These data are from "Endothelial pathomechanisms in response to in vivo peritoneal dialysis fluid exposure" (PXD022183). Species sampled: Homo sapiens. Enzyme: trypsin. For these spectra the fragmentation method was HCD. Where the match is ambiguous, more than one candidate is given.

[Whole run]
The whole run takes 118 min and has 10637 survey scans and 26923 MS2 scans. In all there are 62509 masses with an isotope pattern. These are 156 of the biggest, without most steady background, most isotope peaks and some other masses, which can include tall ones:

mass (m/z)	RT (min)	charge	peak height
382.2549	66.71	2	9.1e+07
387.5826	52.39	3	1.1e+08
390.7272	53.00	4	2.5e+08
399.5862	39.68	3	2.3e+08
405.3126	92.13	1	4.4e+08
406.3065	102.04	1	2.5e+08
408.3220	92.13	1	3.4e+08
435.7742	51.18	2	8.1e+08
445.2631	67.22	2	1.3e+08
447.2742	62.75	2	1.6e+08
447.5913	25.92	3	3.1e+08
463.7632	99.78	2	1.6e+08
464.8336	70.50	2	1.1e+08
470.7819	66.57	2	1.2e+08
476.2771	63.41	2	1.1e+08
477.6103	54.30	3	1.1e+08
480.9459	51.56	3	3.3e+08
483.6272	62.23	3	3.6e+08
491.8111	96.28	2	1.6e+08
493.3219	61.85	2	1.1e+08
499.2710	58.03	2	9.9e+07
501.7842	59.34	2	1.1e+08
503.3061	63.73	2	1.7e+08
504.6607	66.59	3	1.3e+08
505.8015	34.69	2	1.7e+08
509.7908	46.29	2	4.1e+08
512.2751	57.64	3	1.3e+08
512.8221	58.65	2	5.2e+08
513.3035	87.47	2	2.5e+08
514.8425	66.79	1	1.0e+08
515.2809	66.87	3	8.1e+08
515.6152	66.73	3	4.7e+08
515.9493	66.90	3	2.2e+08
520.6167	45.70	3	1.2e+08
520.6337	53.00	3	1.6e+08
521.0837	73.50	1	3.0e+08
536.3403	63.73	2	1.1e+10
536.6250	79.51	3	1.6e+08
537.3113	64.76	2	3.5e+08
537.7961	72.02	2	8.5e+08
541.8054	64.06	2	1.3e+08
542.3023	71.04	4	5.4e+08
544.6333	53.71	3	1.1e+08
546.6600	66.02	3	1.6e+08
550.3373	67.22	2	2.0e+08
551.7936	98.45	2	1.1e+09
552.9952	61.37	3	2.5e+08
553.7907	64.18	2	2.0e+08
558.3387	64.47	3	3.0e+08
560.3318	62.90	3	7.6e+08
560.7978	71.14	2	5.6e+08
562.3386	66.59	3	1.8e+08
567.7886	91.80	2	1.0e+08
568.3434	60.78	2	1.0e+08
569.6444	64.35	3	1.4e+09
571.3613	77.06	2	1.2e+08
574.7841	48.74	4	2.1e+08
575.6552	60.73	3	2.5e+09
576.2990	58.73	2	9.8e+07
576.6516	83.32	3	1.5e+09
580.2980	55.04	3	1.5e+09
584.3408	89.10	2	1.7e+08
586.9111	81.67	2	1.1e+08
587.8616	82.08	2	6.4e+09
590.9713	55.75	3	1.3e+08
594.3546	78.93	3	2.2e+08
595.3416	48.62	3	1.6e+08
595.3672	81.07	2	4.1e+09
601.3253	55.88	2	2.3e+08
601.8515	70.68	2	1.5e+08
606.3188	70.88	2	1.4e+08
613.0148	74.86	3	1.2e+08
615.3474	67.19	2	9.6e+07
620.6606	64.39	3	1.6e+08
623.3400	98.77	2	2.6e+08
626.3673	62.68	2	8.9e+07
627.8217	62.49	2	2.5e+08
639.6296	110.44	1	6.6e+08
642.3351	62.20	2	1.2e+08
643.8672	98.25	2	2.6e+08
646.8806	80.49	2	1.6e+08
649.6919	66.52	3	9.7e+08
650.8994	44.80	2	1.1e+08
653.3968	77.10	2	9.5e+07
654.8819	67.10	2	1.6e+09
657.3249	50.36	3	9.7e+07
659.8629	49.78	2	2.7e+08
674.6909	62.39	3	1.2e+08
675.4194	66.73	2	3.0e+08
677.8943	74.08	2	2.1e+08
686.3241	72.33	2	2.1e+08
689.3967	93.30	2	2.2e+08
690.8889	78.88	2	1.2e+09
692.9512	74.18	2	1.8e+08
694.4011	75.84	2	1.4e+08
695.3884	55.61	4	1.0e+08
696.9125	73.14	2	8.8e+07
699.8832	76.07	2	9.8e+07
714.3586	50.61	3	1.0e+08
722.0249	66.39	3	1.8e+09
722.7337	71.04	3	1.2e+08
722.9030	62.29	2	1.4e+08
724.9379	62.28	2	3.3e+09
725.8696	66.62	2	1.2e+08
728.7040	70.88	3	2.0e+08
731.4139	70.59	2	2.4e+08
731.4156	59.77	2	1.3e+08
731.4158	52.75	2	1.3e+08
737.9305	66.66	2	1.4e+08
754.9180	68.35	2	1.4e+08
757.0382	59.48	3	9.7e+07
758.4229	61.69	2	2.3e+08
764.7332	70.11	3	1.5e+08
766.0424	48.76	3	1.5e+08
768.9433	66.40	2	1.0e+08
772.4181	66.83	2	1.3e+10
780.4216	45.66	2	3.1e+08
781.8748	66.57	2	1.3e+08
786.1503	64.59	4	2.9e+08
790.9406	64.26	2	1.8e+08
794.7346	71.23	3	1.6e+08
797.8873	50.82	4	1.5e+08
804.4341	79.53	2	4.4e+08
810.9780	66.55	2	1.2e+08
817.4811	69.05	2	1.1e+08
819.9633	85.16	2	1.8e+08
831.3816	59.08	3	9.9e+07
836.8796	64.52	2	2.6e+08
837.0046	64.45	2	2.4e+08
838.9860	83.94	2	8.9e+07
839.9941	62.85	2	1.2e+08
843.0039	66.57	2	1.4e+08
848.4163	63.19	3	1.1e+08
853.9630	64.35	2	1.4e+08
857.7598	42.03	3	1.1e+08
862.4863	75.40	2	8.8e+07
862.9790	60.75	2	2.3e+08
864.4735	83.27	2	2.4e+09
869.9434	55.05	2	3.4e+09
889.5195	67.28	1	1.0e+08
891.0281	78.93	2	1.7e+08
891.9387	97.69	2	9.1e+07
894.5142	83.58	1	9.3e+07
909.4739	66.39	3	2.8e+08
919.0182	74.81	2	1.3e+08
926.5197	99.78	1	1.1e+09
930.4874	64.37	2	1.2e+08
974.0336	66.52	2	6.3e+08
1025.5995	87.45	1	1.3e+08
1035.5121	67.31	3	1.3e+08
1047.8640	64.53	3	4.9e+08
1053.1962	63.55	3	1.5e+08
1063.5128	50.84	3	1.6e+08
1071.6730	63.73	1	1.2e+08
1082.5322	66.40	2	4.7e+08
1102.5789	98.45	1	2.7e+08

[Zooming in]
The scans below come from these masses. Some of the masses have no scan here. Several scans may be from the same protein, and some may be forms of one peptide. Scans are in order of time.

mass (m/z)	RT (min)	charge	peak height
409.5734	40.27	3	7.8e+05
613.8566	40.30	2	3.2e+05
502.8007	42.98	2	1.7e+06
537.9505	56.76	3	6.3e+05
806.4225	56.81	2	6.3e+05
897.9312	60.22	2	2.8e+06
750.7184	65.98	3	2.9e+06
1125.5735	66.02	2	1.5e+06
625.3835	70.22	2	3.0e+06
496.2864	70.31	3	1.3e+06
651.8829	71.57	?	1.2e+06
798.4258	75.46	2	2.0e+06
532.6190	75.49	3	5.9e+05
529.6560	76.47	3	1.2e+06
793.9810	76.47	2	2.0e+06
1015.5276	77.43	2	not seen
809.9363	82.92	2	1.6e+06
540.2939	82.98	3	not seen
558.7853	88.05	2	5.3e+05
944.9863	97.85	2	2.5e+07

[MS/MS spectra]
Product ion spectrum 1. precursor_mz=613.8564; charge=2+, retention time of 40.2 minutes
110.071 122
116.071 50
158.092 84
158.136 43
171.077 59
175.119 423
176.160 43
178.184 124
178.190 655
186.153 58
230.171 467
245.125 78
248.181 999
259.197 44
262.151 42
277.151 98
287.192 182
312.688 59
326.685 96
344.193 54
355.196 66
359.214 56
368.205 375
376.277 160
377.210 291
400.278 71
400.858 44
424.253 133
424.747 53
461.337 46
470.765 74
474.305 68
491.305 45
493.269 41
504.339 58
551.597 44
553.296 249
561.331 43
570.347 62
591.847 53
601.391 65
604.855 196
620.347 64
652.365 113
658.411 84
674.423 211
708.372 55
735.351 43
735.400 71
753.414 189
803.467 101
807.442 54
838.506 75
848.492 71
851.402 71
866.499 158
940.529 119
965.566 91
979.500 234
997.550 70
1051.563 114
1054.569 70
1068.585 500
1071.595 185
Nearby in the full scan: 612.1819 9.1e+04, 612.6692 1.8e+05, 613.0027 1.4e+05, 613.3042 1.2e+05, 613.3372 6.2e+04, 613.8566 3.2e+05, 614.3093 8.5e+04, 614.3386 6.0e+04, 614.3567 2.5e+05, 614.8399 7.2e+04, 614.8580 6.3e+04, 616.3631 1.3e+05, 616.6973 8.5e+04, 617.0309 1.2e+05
Identified fragments:
- y1, 175.119
- y2, 262.151
- y4, 474.305
- y6, 674.423
- y7, 803.467
- y8, 940.529
- y8^2, 470.765
- b1, 287.192
- b2, 424.253
- b3, 553.296
- b4, 652.365
- b4^2, 326.685
- b5, 753.414
- b5^2, 377.210
- b6, 866.499
- b7, 965.566
- y1-NH3, 158.092
- y2-NH3, 245.125
- y3-NH3, 344.193
- b5-H2O, 735.400
- b5-H2O^2, 368.205
- b6-H2O, 848.492
- b6-H2O^2, 424.747
- a1, 259.197
- a6, 838.506
- precursor-H2O^2, 604.855
- imm. H, 110.071
- cleaved tag, 230.171
Suggested sequence: [TMT6plex]-GHEVTLVSR, probability 99%
From: Epimerase family protein SDR39U1 (SDR39U1, Q9NRG7)

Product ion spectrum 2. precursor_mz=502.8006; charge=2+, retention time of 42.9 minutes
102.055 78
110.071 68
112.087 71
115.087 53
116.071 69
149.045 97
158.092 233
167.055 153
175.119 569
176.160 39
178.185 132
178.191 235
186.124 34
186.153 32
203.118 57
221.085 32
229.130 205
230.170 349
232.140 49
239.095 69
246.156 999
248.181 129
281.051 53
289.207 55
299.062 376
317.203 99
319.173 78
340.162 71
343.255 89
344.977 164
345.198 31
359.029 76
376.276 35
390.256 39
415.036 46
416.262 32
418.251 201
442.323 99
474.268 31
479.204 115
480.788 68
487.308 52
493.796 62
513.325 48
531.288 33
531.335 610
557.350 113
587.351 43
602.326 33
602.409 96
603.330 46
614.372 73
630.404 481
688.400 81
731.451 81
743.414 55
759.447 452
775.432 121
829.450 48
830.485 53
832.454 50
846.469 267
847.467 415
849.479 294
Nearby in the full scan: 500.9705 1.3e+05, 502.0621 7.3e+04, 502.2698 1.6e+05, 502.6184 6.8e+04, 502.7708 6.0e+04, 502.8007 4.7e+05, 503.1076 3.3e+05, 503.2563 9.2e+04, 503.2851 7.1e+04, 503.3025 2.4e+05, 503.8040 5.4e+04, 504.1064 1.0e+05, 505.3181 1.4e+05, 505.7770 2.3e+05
Identified fragments:
- y1, 175.119
- y2, 246.156
- y4, 474.268
- y5, 587.351
- y6, 688.400
- b1, 317.203
- b2, 418.251
- b3, 531.335
- b4, 630.404
- b5, 759.447
- b6, 830.485
- y1-NH3, 158.092
- y2-NH3, 229.130
- b3-H2O, 513.325
- a1, 289.207
- a2, 390.256
- a4, 602.409
- a5, 731.451
- precursor-H2O^2, 493.796
- imm. E, 102.055
- imm. R-NH3, 112.087
- cleaved tag, 230.170
Suggested sequence: [TMT6plex]-STLVEAR, probability 98%
From: Starch-binding domain-containing protein 1 (STBD1, O95210) (or a close relative)

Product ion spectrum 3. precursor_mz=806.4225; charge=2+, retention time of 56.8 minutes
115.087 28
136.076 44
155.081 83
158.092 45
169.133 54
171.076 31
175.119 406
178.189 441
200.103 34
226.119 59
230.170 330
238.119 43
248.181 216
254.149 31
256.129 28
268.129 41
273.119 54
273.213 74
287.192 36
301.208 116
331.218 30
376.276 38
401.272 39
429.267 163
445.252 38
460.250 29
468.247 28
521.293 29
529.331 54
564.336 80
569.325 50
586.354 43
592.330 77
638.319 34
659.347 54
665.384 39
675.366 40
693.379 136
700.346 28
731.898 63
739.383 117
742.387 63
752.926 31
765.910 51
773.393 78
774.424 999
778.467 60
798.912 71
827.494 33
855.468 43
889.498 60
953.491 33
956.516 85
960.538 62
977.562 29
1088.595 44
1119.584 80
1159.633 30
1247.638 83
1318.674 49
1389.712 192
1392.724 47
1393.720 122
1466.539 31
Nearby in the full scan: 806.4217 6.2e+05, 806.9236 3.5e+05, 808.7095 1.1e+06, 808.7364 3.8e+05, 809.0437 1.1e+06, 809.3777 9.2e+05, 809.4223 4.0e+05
Identified fragments:
- y1, 175.119
- y4, 460.250
- y6, 659.347
- b1, 301.208
- b2, 429.267
- b3, 592.330
- b4, 693.379
- b6, 953.491
- y1-NH3, 158.092
- y2-NH3, 273.119
- y7-CH4SO, 742.387
- y8-CH4SO, 855.468
- y9-CH4SO, 956.516
- y10-CH4SO, 1119.584
- y11-CH4SO, 1247.638
- b4-H2O, 675.366
- b6-CH4SO, 889.498
- b7-CH4SO, 960.538
- b8-CH4SO, 1088.595
- b9-CH4SO, 1159.633
- a1, 273.213
- a2, 401.272
- a3, 564.336
- a4, 665.384
- precursor-CH4SO^2, 774.424
- imm. Y, 136.076
- cleaved tag, 230.170
Suggested sequence: [TMT6plex]-AQYTLM[Oxidation]AQAVDR, probability 99%
From: Cadherin-11 (CDH11, P55287)

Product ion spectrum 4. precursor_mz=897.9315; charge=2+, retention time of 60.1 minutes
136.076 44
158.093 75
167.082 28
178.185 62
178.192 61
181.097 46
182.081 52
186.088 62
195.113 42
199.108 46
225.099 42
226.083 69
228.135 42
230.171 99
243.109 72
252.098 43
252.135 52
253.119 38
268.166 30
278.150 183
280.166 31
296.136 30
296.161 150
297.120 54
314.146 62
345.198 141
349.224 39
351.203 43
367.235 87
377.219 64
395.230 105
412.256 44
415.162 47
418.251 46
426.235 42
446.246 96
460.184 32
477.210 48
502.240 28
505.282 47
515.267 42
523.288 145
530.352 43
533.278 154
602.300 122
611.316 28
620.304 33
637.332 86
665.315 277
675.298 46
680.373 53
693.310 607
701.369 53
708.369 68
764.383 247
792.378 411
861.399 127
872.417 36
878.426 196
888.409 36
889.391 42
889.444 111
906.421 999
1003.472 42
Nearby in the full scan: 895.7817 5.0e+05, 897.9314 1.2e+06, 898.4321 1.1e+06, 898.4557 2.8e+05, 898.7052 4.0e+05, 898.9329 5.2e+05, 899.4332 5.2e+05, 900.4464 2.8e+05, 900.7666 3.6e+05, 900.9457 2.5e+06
Identified fragments:
- y1, 182.081
- y2, 253.119
- y8, 889.444
- b1, 345.198
- b2, 446.246
- b3, 533.278
- b4, 693.310
- b5, 792.378
- b6, 906.421
- b7, 1003.472
- y4-H2O, 477.210
- y8-NH3, 872.417
- b3-H2O, 515.267
- b4-H2O, 675.298
- b6-H2O, 888.409
- b6-NH3, 889.391
- a2, 418.251
- a3, 505.282
- a4, 665.315
- a5, 764.383
- a6, 878.426
- int. NA-CO, 158.093
- int. PT-H2O, 181.097
- int. NA, 186.088
- int. PP, 195.113
- int. PT, 199.108
- int. VQ, 228.135
- int. QN, 243.109
- int. PPT-H2O, 278.150
- int. PPT, 296.161
- int. QNA, 314.146
- int. PPTV, 395.230
- int. PTVQ, 426.235
- int. PPTVQ, 523.288
- int. PTVQNA, 611.316
- int. PPTVQN, 637.332
- imm. Y, 136.076
- cleaved tag, 230.171
Suggested sequence: [TMT6plex]-DTSC[Carbamidomethyl]VNPPTVQNAY, probability 99%
From: Complement factor H (CFH, P08603)

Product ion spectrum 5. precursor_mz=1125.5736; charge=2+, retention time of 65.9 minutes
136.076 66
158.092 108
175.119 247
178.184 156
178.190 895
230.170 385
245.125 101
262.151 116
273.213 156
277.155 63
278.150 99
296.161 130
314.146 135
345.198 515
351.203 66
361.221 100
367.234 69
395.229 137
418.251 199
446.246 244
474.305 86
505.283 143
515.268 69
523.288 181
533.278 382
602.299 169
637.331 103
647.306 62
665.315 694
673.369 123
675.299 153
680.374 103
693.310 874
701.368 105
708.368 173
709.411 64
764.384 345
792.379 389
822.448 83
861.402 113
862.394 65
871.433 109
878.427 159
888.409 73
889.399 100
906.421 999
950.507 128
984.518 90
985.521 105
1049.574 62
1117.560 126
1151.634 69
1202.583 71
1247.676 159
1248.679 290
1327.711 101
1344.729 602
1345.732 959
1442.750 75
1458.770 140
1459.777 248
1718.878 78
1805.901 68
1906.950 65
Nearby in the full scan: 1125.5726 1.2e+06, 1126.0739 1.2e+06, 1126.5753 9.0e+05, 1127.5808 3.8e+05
Compared with scan 4, the neutral mass is about 455.28 Da heavier. The peaks in common include scan 4's b1, b2, b3, b4, b5 and b6. Shifted by that mass: that scan's y8 to 1344.729 (y12 here).
Identified fragments:
- y1, 175.119
- y2, 262.151
- y3, 361.221
- y4, 474.305
- y7, 822.448
- y8, 950.507
- y9, 1049.574
- y11, 1247.676
- y12, 1344.729
- y13, 1458.770
- b1, 345.198
- b2, 446.246
- b3, 533.278
- b4, 693.310
- b5, 792.379
- b6, 906.421
- y1-NH3, 158.092
- y2-NH3, 245.125
- y12-NH3, 1327.711
- b3-H2O, 515.268
- b4-H2O, 675.299
- b6-H2O, 888.409
- b6-NH3, 889.399
- a2, 418.251
- a3, 505.283
- a4, 665.315
- a5, 764.384
- a6, 878.427
- int. YI, 277.155
- int. PPT-H2O, 278.150
- int. PPT, 296.161
- int. QNA, 314.146
- int. PPTV, 395.229
- int. PPTVQ, 523.288
- int. PPTVQN, 637.331
- imm. Y, 136.076
- cleaved tag, 230.170
- y12 13C, 1345.732
- y13 13C, 1459.777
Suggested sequence: [TMT6plex]-DTSC[Carbamidomethyl]VNPPTVQNAYIVSR, probability 99%
From: Complement factor H (CFH, P08603)

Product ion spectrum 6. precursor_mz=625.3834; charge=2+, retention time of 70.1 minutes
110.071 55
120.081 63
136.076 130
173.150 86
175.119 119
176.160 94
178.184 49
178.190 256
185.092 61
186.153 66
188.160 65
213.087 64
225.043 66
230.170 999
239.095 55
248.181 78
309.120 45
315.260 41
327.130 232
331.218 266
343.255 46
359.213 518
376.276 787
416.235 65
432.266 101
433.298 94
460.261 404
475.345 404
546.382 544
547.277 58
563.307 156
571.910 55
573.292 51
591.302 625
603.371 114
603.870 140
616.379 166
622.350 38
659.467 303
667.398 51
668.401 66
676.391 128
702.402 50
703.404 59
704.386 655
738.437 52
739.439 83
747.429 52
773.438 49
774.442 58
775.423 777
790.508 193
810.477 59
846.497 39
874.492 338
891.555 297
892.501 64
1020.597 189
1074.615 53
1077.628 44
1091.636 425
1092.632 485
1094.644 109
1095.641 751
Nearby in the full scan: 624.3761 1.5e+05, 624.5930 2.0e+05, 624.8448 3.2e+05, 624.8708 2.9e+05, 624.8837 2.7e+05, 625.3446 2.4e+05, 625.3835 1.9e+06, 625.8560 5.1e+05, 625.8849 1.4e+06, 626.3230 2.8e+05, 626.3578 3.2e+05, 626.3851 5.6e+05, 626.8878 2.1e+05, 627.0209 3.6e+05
Identified fragments:
- y1, 376.276
- y2, 475.345
- y3, 546.382
- y4, 659.467
- y5, 790.508
- y6, 891.555
- b1, 359.213
- b2, 460.261
- b3, 591.302
- b4, 704.386
- b5, 775.423
- b6, 874.492
- b3-H2O, 573.292
- a1, 331.218
- a2, 432.266
- a3, 563.307
- a4, 676.391
- a5, 747.429
- a6, 846.497
- precursor-H2O^2, 616.379
- cleaved tag, 230.170
Suggested sequence: [TMT6plex]-ETMLAVK[TMT6plex], probability 99%
From: Mast cell carboxypeptidase A (CPA3, P15088) (or a close relative)

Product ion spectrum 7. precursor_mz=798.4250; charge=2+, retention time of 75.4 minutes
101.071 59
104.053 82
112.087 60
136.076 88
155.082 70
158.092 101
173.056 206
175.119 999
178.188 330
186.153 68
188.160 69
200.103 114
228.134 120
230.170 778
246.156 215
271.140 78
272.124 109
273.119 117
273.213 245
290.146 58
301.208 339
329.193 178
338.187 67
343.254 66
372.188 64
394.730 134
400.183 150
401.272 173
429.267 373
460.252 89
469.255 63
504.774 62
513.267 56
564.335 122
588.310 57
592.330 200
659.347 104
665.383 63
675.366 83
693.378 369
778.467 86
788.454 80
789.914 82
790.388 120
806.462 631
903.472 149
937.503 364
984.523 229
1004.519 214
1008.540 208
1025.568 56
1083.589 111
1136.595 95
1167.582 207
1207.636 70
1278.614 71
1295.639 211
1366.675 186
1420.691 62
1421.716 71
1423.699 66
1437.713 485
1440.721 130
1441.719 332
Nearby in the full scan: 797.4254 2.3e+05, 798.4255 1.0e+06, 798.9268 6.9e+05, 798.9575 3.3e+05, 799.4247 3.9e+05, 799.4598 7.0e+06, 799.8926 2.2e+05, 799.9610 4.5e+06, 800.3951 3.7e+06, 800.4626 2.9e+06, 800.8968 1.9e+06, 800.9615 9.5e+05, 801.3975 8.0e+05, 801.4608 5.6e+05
Compared with scan 3, the neutral mass is about 16.00 Da lighter. Recurring here: scan 3's b1, b2, b3, b4, y1, y4 and y6. Shifted by that mass: that scan's b6 to 937.503.
Identified fragments:
- y1, 175.119
- y2, 290.146
- y4, 460.252
- y5, 588.310
- y6, 659.347
- y7, 790.388
- y8, 903.472
- y9, 1004.519
- y10, 1167.582
- y11, 1295.639
- b1, 301.208
- b2, 429.267
- b3, 592.330
- b4, 693.378
- b5, 806.462
- b6, 937.503
- b7, 1008.540
- b8, 1136.595
- b9, 1207.636
- y1-NH3, 158.092
- y2-NH3, 273.119
- y3-NH3, 372.188
- y11-NH3, 1278.614
- b4-H2O, 675.366
- b5-H2O, 788.454
- a1, 273.213
- a2, 401.272
- a3, 564.335
- a4, 665.383
- a5, 778.467
- precursor-NH3^2, 789.914
- int. AQ, 200.103
- int. AQA, 271.140
- imm. Q, 101.071
- imm. M, 104.053
- imm. R-NH3, 112.087
- imm. Y, 136.076
- cleaved tag, 230.170
Suggested sequence: [TMT6plex]-AQYTLMAQAVDR, probability 99%
From: Cadherin-11 (CDH11, P55287)

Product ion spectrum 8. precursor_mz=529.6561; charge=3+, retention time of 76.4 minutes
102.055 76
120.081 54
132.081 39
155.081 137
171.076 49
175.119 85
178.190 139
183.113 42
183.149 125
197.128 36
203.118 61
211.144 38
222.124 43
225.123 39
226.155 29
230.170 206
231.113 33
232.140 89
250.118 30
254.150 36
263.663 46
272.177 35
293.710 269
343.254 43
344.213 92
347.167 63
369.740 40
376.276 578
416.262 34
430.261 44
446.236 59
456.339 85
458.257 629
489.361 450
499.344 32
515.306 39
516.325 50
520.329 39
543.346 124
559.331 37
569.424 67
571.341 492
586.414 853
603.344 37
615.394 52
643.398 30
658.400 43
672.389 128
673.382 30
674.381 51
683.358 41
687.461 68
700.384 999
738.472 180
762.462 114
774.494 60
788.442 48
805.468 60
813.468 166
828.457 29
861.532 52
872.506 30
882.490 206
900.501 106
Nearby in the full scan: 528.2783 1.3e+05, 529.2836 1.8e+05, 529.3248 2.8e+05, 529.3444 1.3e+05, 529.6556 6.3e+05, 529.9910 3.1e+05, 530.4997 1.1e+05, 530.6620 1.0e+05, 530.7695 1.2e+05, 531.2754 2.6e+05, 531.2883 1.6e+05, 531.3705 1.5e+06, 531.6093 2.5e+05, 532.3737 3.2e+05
Identified fragments:
- y1, 376.276
- y2, 489.361
- y3, 586.414
- y3^2, 293.710
- y4, 687.461
- y5, 774.494
- b1, 344.213
- b2, 458.257
- b3, 571.341
- b4, 700.384
- b5, 813.468
- b6, 900.501
- b4-NH3, 683.358
- b6-H2O, 882.490
- a2, 430.261
- a3, 543.346
- a4, 672.389
- a6, 872.506
- int. PL-CO, 183.149
- int. PL, 211.144
- imm. E, 102.055
- cleaved tag, 230.170
Suggested sequence: [TMT6plex]-NNLELSTPLK[TMT6plex], probability 99%
From: Vitamin K-dependent protein S (PROS1, P07225)

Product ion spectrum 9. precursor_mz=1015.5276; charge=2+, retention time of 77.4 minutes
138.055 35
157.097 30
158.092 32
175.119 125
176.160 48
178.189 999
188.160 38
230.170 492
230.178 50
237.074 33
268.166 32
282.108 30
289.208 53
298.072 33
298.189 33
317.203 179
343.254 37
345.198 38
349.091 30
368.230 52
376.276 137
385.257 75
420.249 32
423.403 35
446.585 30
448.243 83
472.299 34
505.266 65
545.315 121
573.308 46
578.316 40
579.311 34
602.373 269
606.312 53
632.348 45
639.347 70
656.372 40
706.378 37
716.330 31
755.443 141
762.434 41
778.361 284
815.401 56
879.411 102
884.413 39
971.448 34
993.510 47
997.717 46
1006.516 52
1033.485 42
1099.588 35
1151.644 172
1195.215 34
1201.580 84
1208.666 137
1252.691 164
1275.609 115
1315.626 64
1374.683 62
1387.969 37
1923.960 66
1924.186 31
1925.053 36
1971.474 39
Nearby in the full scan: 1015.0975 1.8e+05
Identified fragments:
- y1, 175.119
- y3, 385.257
- y6, 656.372
- y7, 755.443
- y11, 1151.644
- y12, 1252.691
- b1, 317.203
- b2, 448.243
- b3, 505.266
- b4, 606.312
- b6, 778.361
- b7, 879.411
- b9, 1033.485
- b11, 1275.609
- b12, 1374.683
- y1-NH3, 158.092
- y3-NH3, 368.230
- y6-NH3, 639.347
- a1, 289.208
- a2, 420.249
- a4, 578.316
- precursor-H2O^2, 1006.516
- int. PGL, 268.166
- cleaved tag, 230.170
Suggested sequence: [TMT6plex]-SMGTGDTPGLEVPSSPLR, probability 99%
From: Zinc finger C3HC-type protein 1 (ZC3HC1, Q86WB0)

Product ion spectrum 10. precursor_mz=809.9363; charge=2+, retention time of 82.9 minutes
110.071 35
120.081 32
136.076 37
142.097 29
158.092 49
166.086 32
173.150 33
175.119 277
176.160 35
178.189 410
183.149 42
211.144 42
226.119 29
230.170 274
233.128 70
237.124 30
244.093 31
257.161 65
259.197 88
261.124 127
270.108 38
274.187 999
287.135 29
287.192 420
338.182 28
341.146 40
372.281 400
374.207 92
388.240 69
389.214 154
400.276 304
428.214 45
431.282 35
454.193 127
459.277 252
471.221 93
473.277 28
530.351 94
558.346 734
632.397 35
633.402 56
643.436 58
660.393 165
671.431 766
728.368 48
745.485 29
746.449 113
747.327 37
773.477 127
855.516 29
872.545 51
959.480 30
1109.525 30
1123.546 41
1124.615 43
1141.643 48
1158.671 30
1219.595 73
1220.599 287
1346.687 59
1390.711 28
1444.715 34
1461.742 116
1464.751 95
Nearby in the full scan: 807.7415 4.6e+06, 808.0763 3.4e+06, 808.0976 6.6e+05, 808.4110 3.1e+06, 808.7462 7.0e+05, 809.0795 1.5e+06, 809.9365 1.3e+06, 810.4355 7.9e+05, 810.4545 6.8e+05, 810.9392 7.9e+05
Identified fragments:
- y1, 175.119
- y2, 274.187
- y3, 389.214
- y6, 747.327
- y8, 959.480
- y10, 1219.595
- b1, 287.192
- b2, 400.276
- b4, 660.393
- b5, 773.477
- b6, 872.545
- y1-NH3, 158.092
- y2-NH3, 257.161
- a1, 259.197
- a2, 372.281
- a4, 632.397
- a5, 745.485
- int. LP-CO, 183.149
- int. LP, 211.144
- int. PY-CO, 233.128
- int. NE, 244.093
- int. PY, 261.124
- int. LPY, 374.207
- int. PYLV, 473.277
- imm. Y, 136.076
- cleaved tag, 230.170
Suggested sequence: [TMT6plex]-GLPYLVNEDDVR, probability 99%
From: RNA-binding protein 12B (RBM12B, Q8IXT5)

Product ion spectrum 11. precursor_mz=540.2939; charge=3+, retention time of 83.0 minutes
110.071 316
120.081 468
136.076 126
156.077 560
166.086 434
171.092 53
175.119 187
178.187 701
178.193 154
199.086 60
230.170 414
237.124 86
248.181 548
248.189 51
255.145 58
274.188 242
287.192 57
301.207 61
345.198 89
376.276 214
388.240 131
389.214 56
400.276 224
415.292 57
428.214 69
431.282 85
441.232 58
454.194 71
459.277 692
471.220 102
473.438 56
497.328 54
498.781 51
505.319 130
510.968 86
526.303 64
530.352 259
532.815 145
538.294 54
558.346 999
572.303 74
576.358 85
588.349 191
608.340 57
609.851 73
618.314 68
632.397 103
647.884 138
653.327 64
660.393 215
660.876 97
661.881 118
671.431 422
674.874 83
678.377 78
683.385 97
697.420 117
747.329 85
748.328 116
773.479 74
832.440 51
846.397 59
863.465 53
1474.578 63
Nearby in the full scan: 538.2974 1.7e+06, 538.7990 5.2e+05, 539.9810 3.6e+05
Same neutral mass as scan 10, at another charge and at about the same time. The peaks in common include that scan's b1, b2, b4, b5, y1, y2, y3 and y6.
Identified fragments:
- y1, 175.119
- y2, 274.188
- y3, 389.214
- y6, 747.329
- y7, 846.397
- b1, 287.192
- b2, 400.276
- b3, 497.328
- b4, 660.393
- b5, 773.479
- a4, 632.397
- imm. Y, 136.076
- cleaved tag, 230.170
Suggested sequence: [TMT6plex]-GLPYLVNEDDVR, probability 90%
From: RNA-binding protein 12B (RBM12B, Q8IXT5)

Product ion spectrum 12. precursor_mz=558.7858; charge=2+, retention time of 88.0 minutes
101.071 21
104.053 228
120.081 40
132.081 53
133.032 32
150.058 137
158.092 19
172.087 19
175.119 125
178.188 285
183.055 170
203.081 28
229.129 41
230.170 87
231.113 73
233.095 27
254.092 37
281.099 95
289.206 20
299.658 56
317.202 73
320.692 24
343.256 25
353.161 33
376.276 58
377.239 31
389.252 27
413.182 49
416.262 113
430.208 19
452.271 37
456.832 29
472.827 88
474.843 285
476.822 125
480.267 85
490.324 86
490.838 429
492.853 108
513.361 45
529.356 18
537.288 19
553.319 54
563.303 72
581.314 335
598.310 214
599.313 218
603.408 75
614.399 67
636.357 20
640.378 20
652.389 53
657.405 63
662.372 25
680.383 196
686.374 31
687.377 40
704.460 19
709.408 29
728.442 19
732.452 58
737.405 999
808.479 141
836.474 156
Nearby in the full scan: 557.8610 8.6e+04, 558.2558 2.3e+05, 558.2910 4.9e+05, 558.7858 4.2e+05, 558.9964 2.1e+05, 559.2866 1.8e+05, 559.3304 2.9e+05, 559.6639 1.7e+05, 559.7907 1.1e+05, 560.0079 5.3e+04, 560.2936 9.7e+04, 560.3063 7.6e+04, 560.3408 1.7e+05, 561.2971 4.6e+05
Identified fragments:
- y1, 150.058
- y2, 281.099
- b1, 317.202
- b2, 480.267
- b3, 581.314
- b4, 680.383
- b5, 737.405
- b6, 836.474
- b3-H2O, 563.303
- b4-H2O, 662.372
- a1, 289.206
- a2, 452.271
- a3, 553.319
- a4, 652.389
- a5, 709.408
- a6, 808.479
- imm. M, 104.053
- cleaved tag, 230.170
Suggested sequence: [TMT6plex]-SYTVGVMM, probability 99%
From: Serpin H1 (SERPINH1, P50454)

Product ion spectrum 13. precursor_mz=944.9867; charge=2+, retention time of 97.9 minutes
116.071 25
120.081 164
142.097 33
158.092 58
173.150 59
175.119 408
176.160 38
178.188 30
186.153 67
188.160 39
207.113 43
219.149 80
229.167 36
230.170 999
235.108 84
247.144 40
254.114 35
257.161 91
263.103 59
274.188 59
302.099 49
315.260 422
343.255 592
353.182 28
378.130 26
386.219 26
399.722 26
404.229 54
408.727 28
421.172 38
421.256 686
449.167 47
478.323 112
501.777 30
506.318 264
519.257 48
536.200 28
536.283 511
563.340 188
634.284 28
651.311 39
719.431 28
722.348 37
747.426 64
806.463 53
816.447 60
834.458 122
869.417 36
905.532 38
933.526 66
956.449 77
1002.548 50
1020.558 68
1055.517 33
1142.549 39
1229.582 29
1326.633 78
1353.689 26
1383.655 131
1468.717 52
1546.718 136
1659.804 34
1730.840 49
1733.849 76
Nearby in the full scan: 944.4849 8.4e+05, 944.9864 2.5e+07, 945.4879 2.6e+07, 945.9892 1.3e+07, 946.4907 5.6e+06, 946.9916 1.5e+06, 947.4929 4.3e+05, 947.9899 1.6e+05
Identified fragments:
- y1, 175.119
- y2, 274.188
- y3, 421.256
- y4, 536.283
- y5, 651.311
- y6, 722.348
- y7, 869.417
- y8, 956.449
- y9, 1055.517
- y10, 1142.549
- y11, 1229.582
- y12, 1326.633
- y13, 1383.655
- y14, 1546.718
- b1, 343.255
- b2, 506.318
- b3, 563.340
- b5, 747.426
- b6, 834.458
- b7, 933.526
- b8, 1020.558
- b11, 1353.689
- b12, 1468.717
- y1-NH3, 158.092
- y2-NH3, 257.161
- y3-NH3, 404.229
- y4-NH3, 519.257
- y5-NH3, 634.284
- b6-H2O, 816.447
- b8-H2O, 1002.548
- a1, 315.260
- a2, 478.323
- a5, 719.431
- a6, 806.463
- a7, 905.532
- int. SF-CO, 207.113
- int. FV-CO, 219.149
- int. SF, 235.108
- int. FV, 247.144
- int. DF, 263.103
- int. ADD, 302.099
- int. DDF, 378.130
- int. SFAD, 421.172
- int. FADD, 449.167
- imm. F, 120.081
- cleaved tag, 230.170
Suggested sequence: [TMT6plex]-LYGPSSVSFADDFVR, probability 99%
From: Serpin H1 (SERPINH1, P50454)

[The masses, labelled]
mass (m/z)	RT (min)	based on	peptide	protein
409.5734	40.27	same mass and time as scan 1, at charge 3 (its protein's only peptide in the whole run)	[TMT6plex]-GHEVTLVSR	SDR39U1 (rests on one peptide)
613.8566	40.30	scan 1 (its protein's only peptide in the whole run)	[TMT6plex]-GHEVTLVSR	SDR39U1 (rests on one peptide)
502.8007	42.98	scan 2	[TMT6plex]-STLVEAR	STBD1 (or a close relative)
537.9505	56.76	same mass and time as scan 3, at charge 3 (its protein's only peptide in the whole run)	[TMT6plex]-AQYTLM[Oxidation]AQAVDR	CDH11 (rests on one peptide)
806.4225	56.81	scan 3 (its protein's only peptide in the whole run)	[TMT6plex]-AQYTLM[Oxidation]AQAVDR	CDH11 (rests on one peptide)
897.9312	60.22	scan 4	[TMT6plex]-DTSC[Carbamidomethyl]VNPPTVQNAY	CFH
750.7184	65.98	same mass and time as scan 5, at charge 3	[TMT6plex]-DTSC[Carbamidomethyl]VNPPTVQNAYIVSR	CFH
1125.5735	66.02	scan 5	[TMT6plex]-DTSC[Carbamidomethyl]VNPPTVQNAYIVSR	CFH
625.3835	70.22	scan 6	[TMT6plex]-ETMLAVK[TMT6plex]	CPA3 (or a close relative)
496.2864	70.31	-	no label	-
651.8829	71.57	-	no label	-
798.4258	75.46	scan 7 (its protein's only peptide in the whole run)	[TMT6plex]-AQYTLMAQAVDR	CDH11 (rests on one peptide)
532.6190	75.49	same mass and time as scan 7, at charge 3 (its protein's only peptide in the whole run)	[TMT6plex]-AQYTLMAQAVDR	CDH11 (rests on one peptide)
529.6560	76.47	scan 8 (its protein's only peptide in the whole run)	[TMT6plex]-NNLELSTPLK[TMT6plex]	PROS1 (rests on one peptide)
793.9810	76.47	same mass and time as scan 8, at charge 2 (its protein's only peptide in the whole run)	[TMT6plex]-NNLELSTPLK[TMT6plex]	PROS1 (rests on one peptide)
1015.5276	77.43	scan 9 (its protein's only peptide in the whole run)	[TMT6plex]-SMGTGDTPGLEVPSSPLR	ZC3HC1 (rests on one peptide)
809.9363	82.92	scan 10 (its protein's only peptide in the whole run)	[TMT6plex]-GLPYLVNEDDVR	RBM12B (rests on one peptide)
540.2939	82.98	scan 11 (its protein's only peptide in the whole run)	[TMT6plex]-GLPYLVNEDDVR	RBM12B (rests on one peptide)
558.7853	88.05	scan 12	[TMT6plex]-SYTVGVMM	SERPINH1
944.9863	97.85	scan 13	[TMT6plex]-LYGPSSVSFADDFVR	SERPINH1

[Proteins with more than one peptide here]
- Scans 4 and 5: 2 peptides of Complement factor H (CFH, P08603). These scans cover residues 1045-1062 of its 1231 residues.
- Scans 12 and 13: 2 peptides of Serpin H1 (SERPINH1, P50454). These scans cover residues 134-148 and 229-236 of its 418 residues.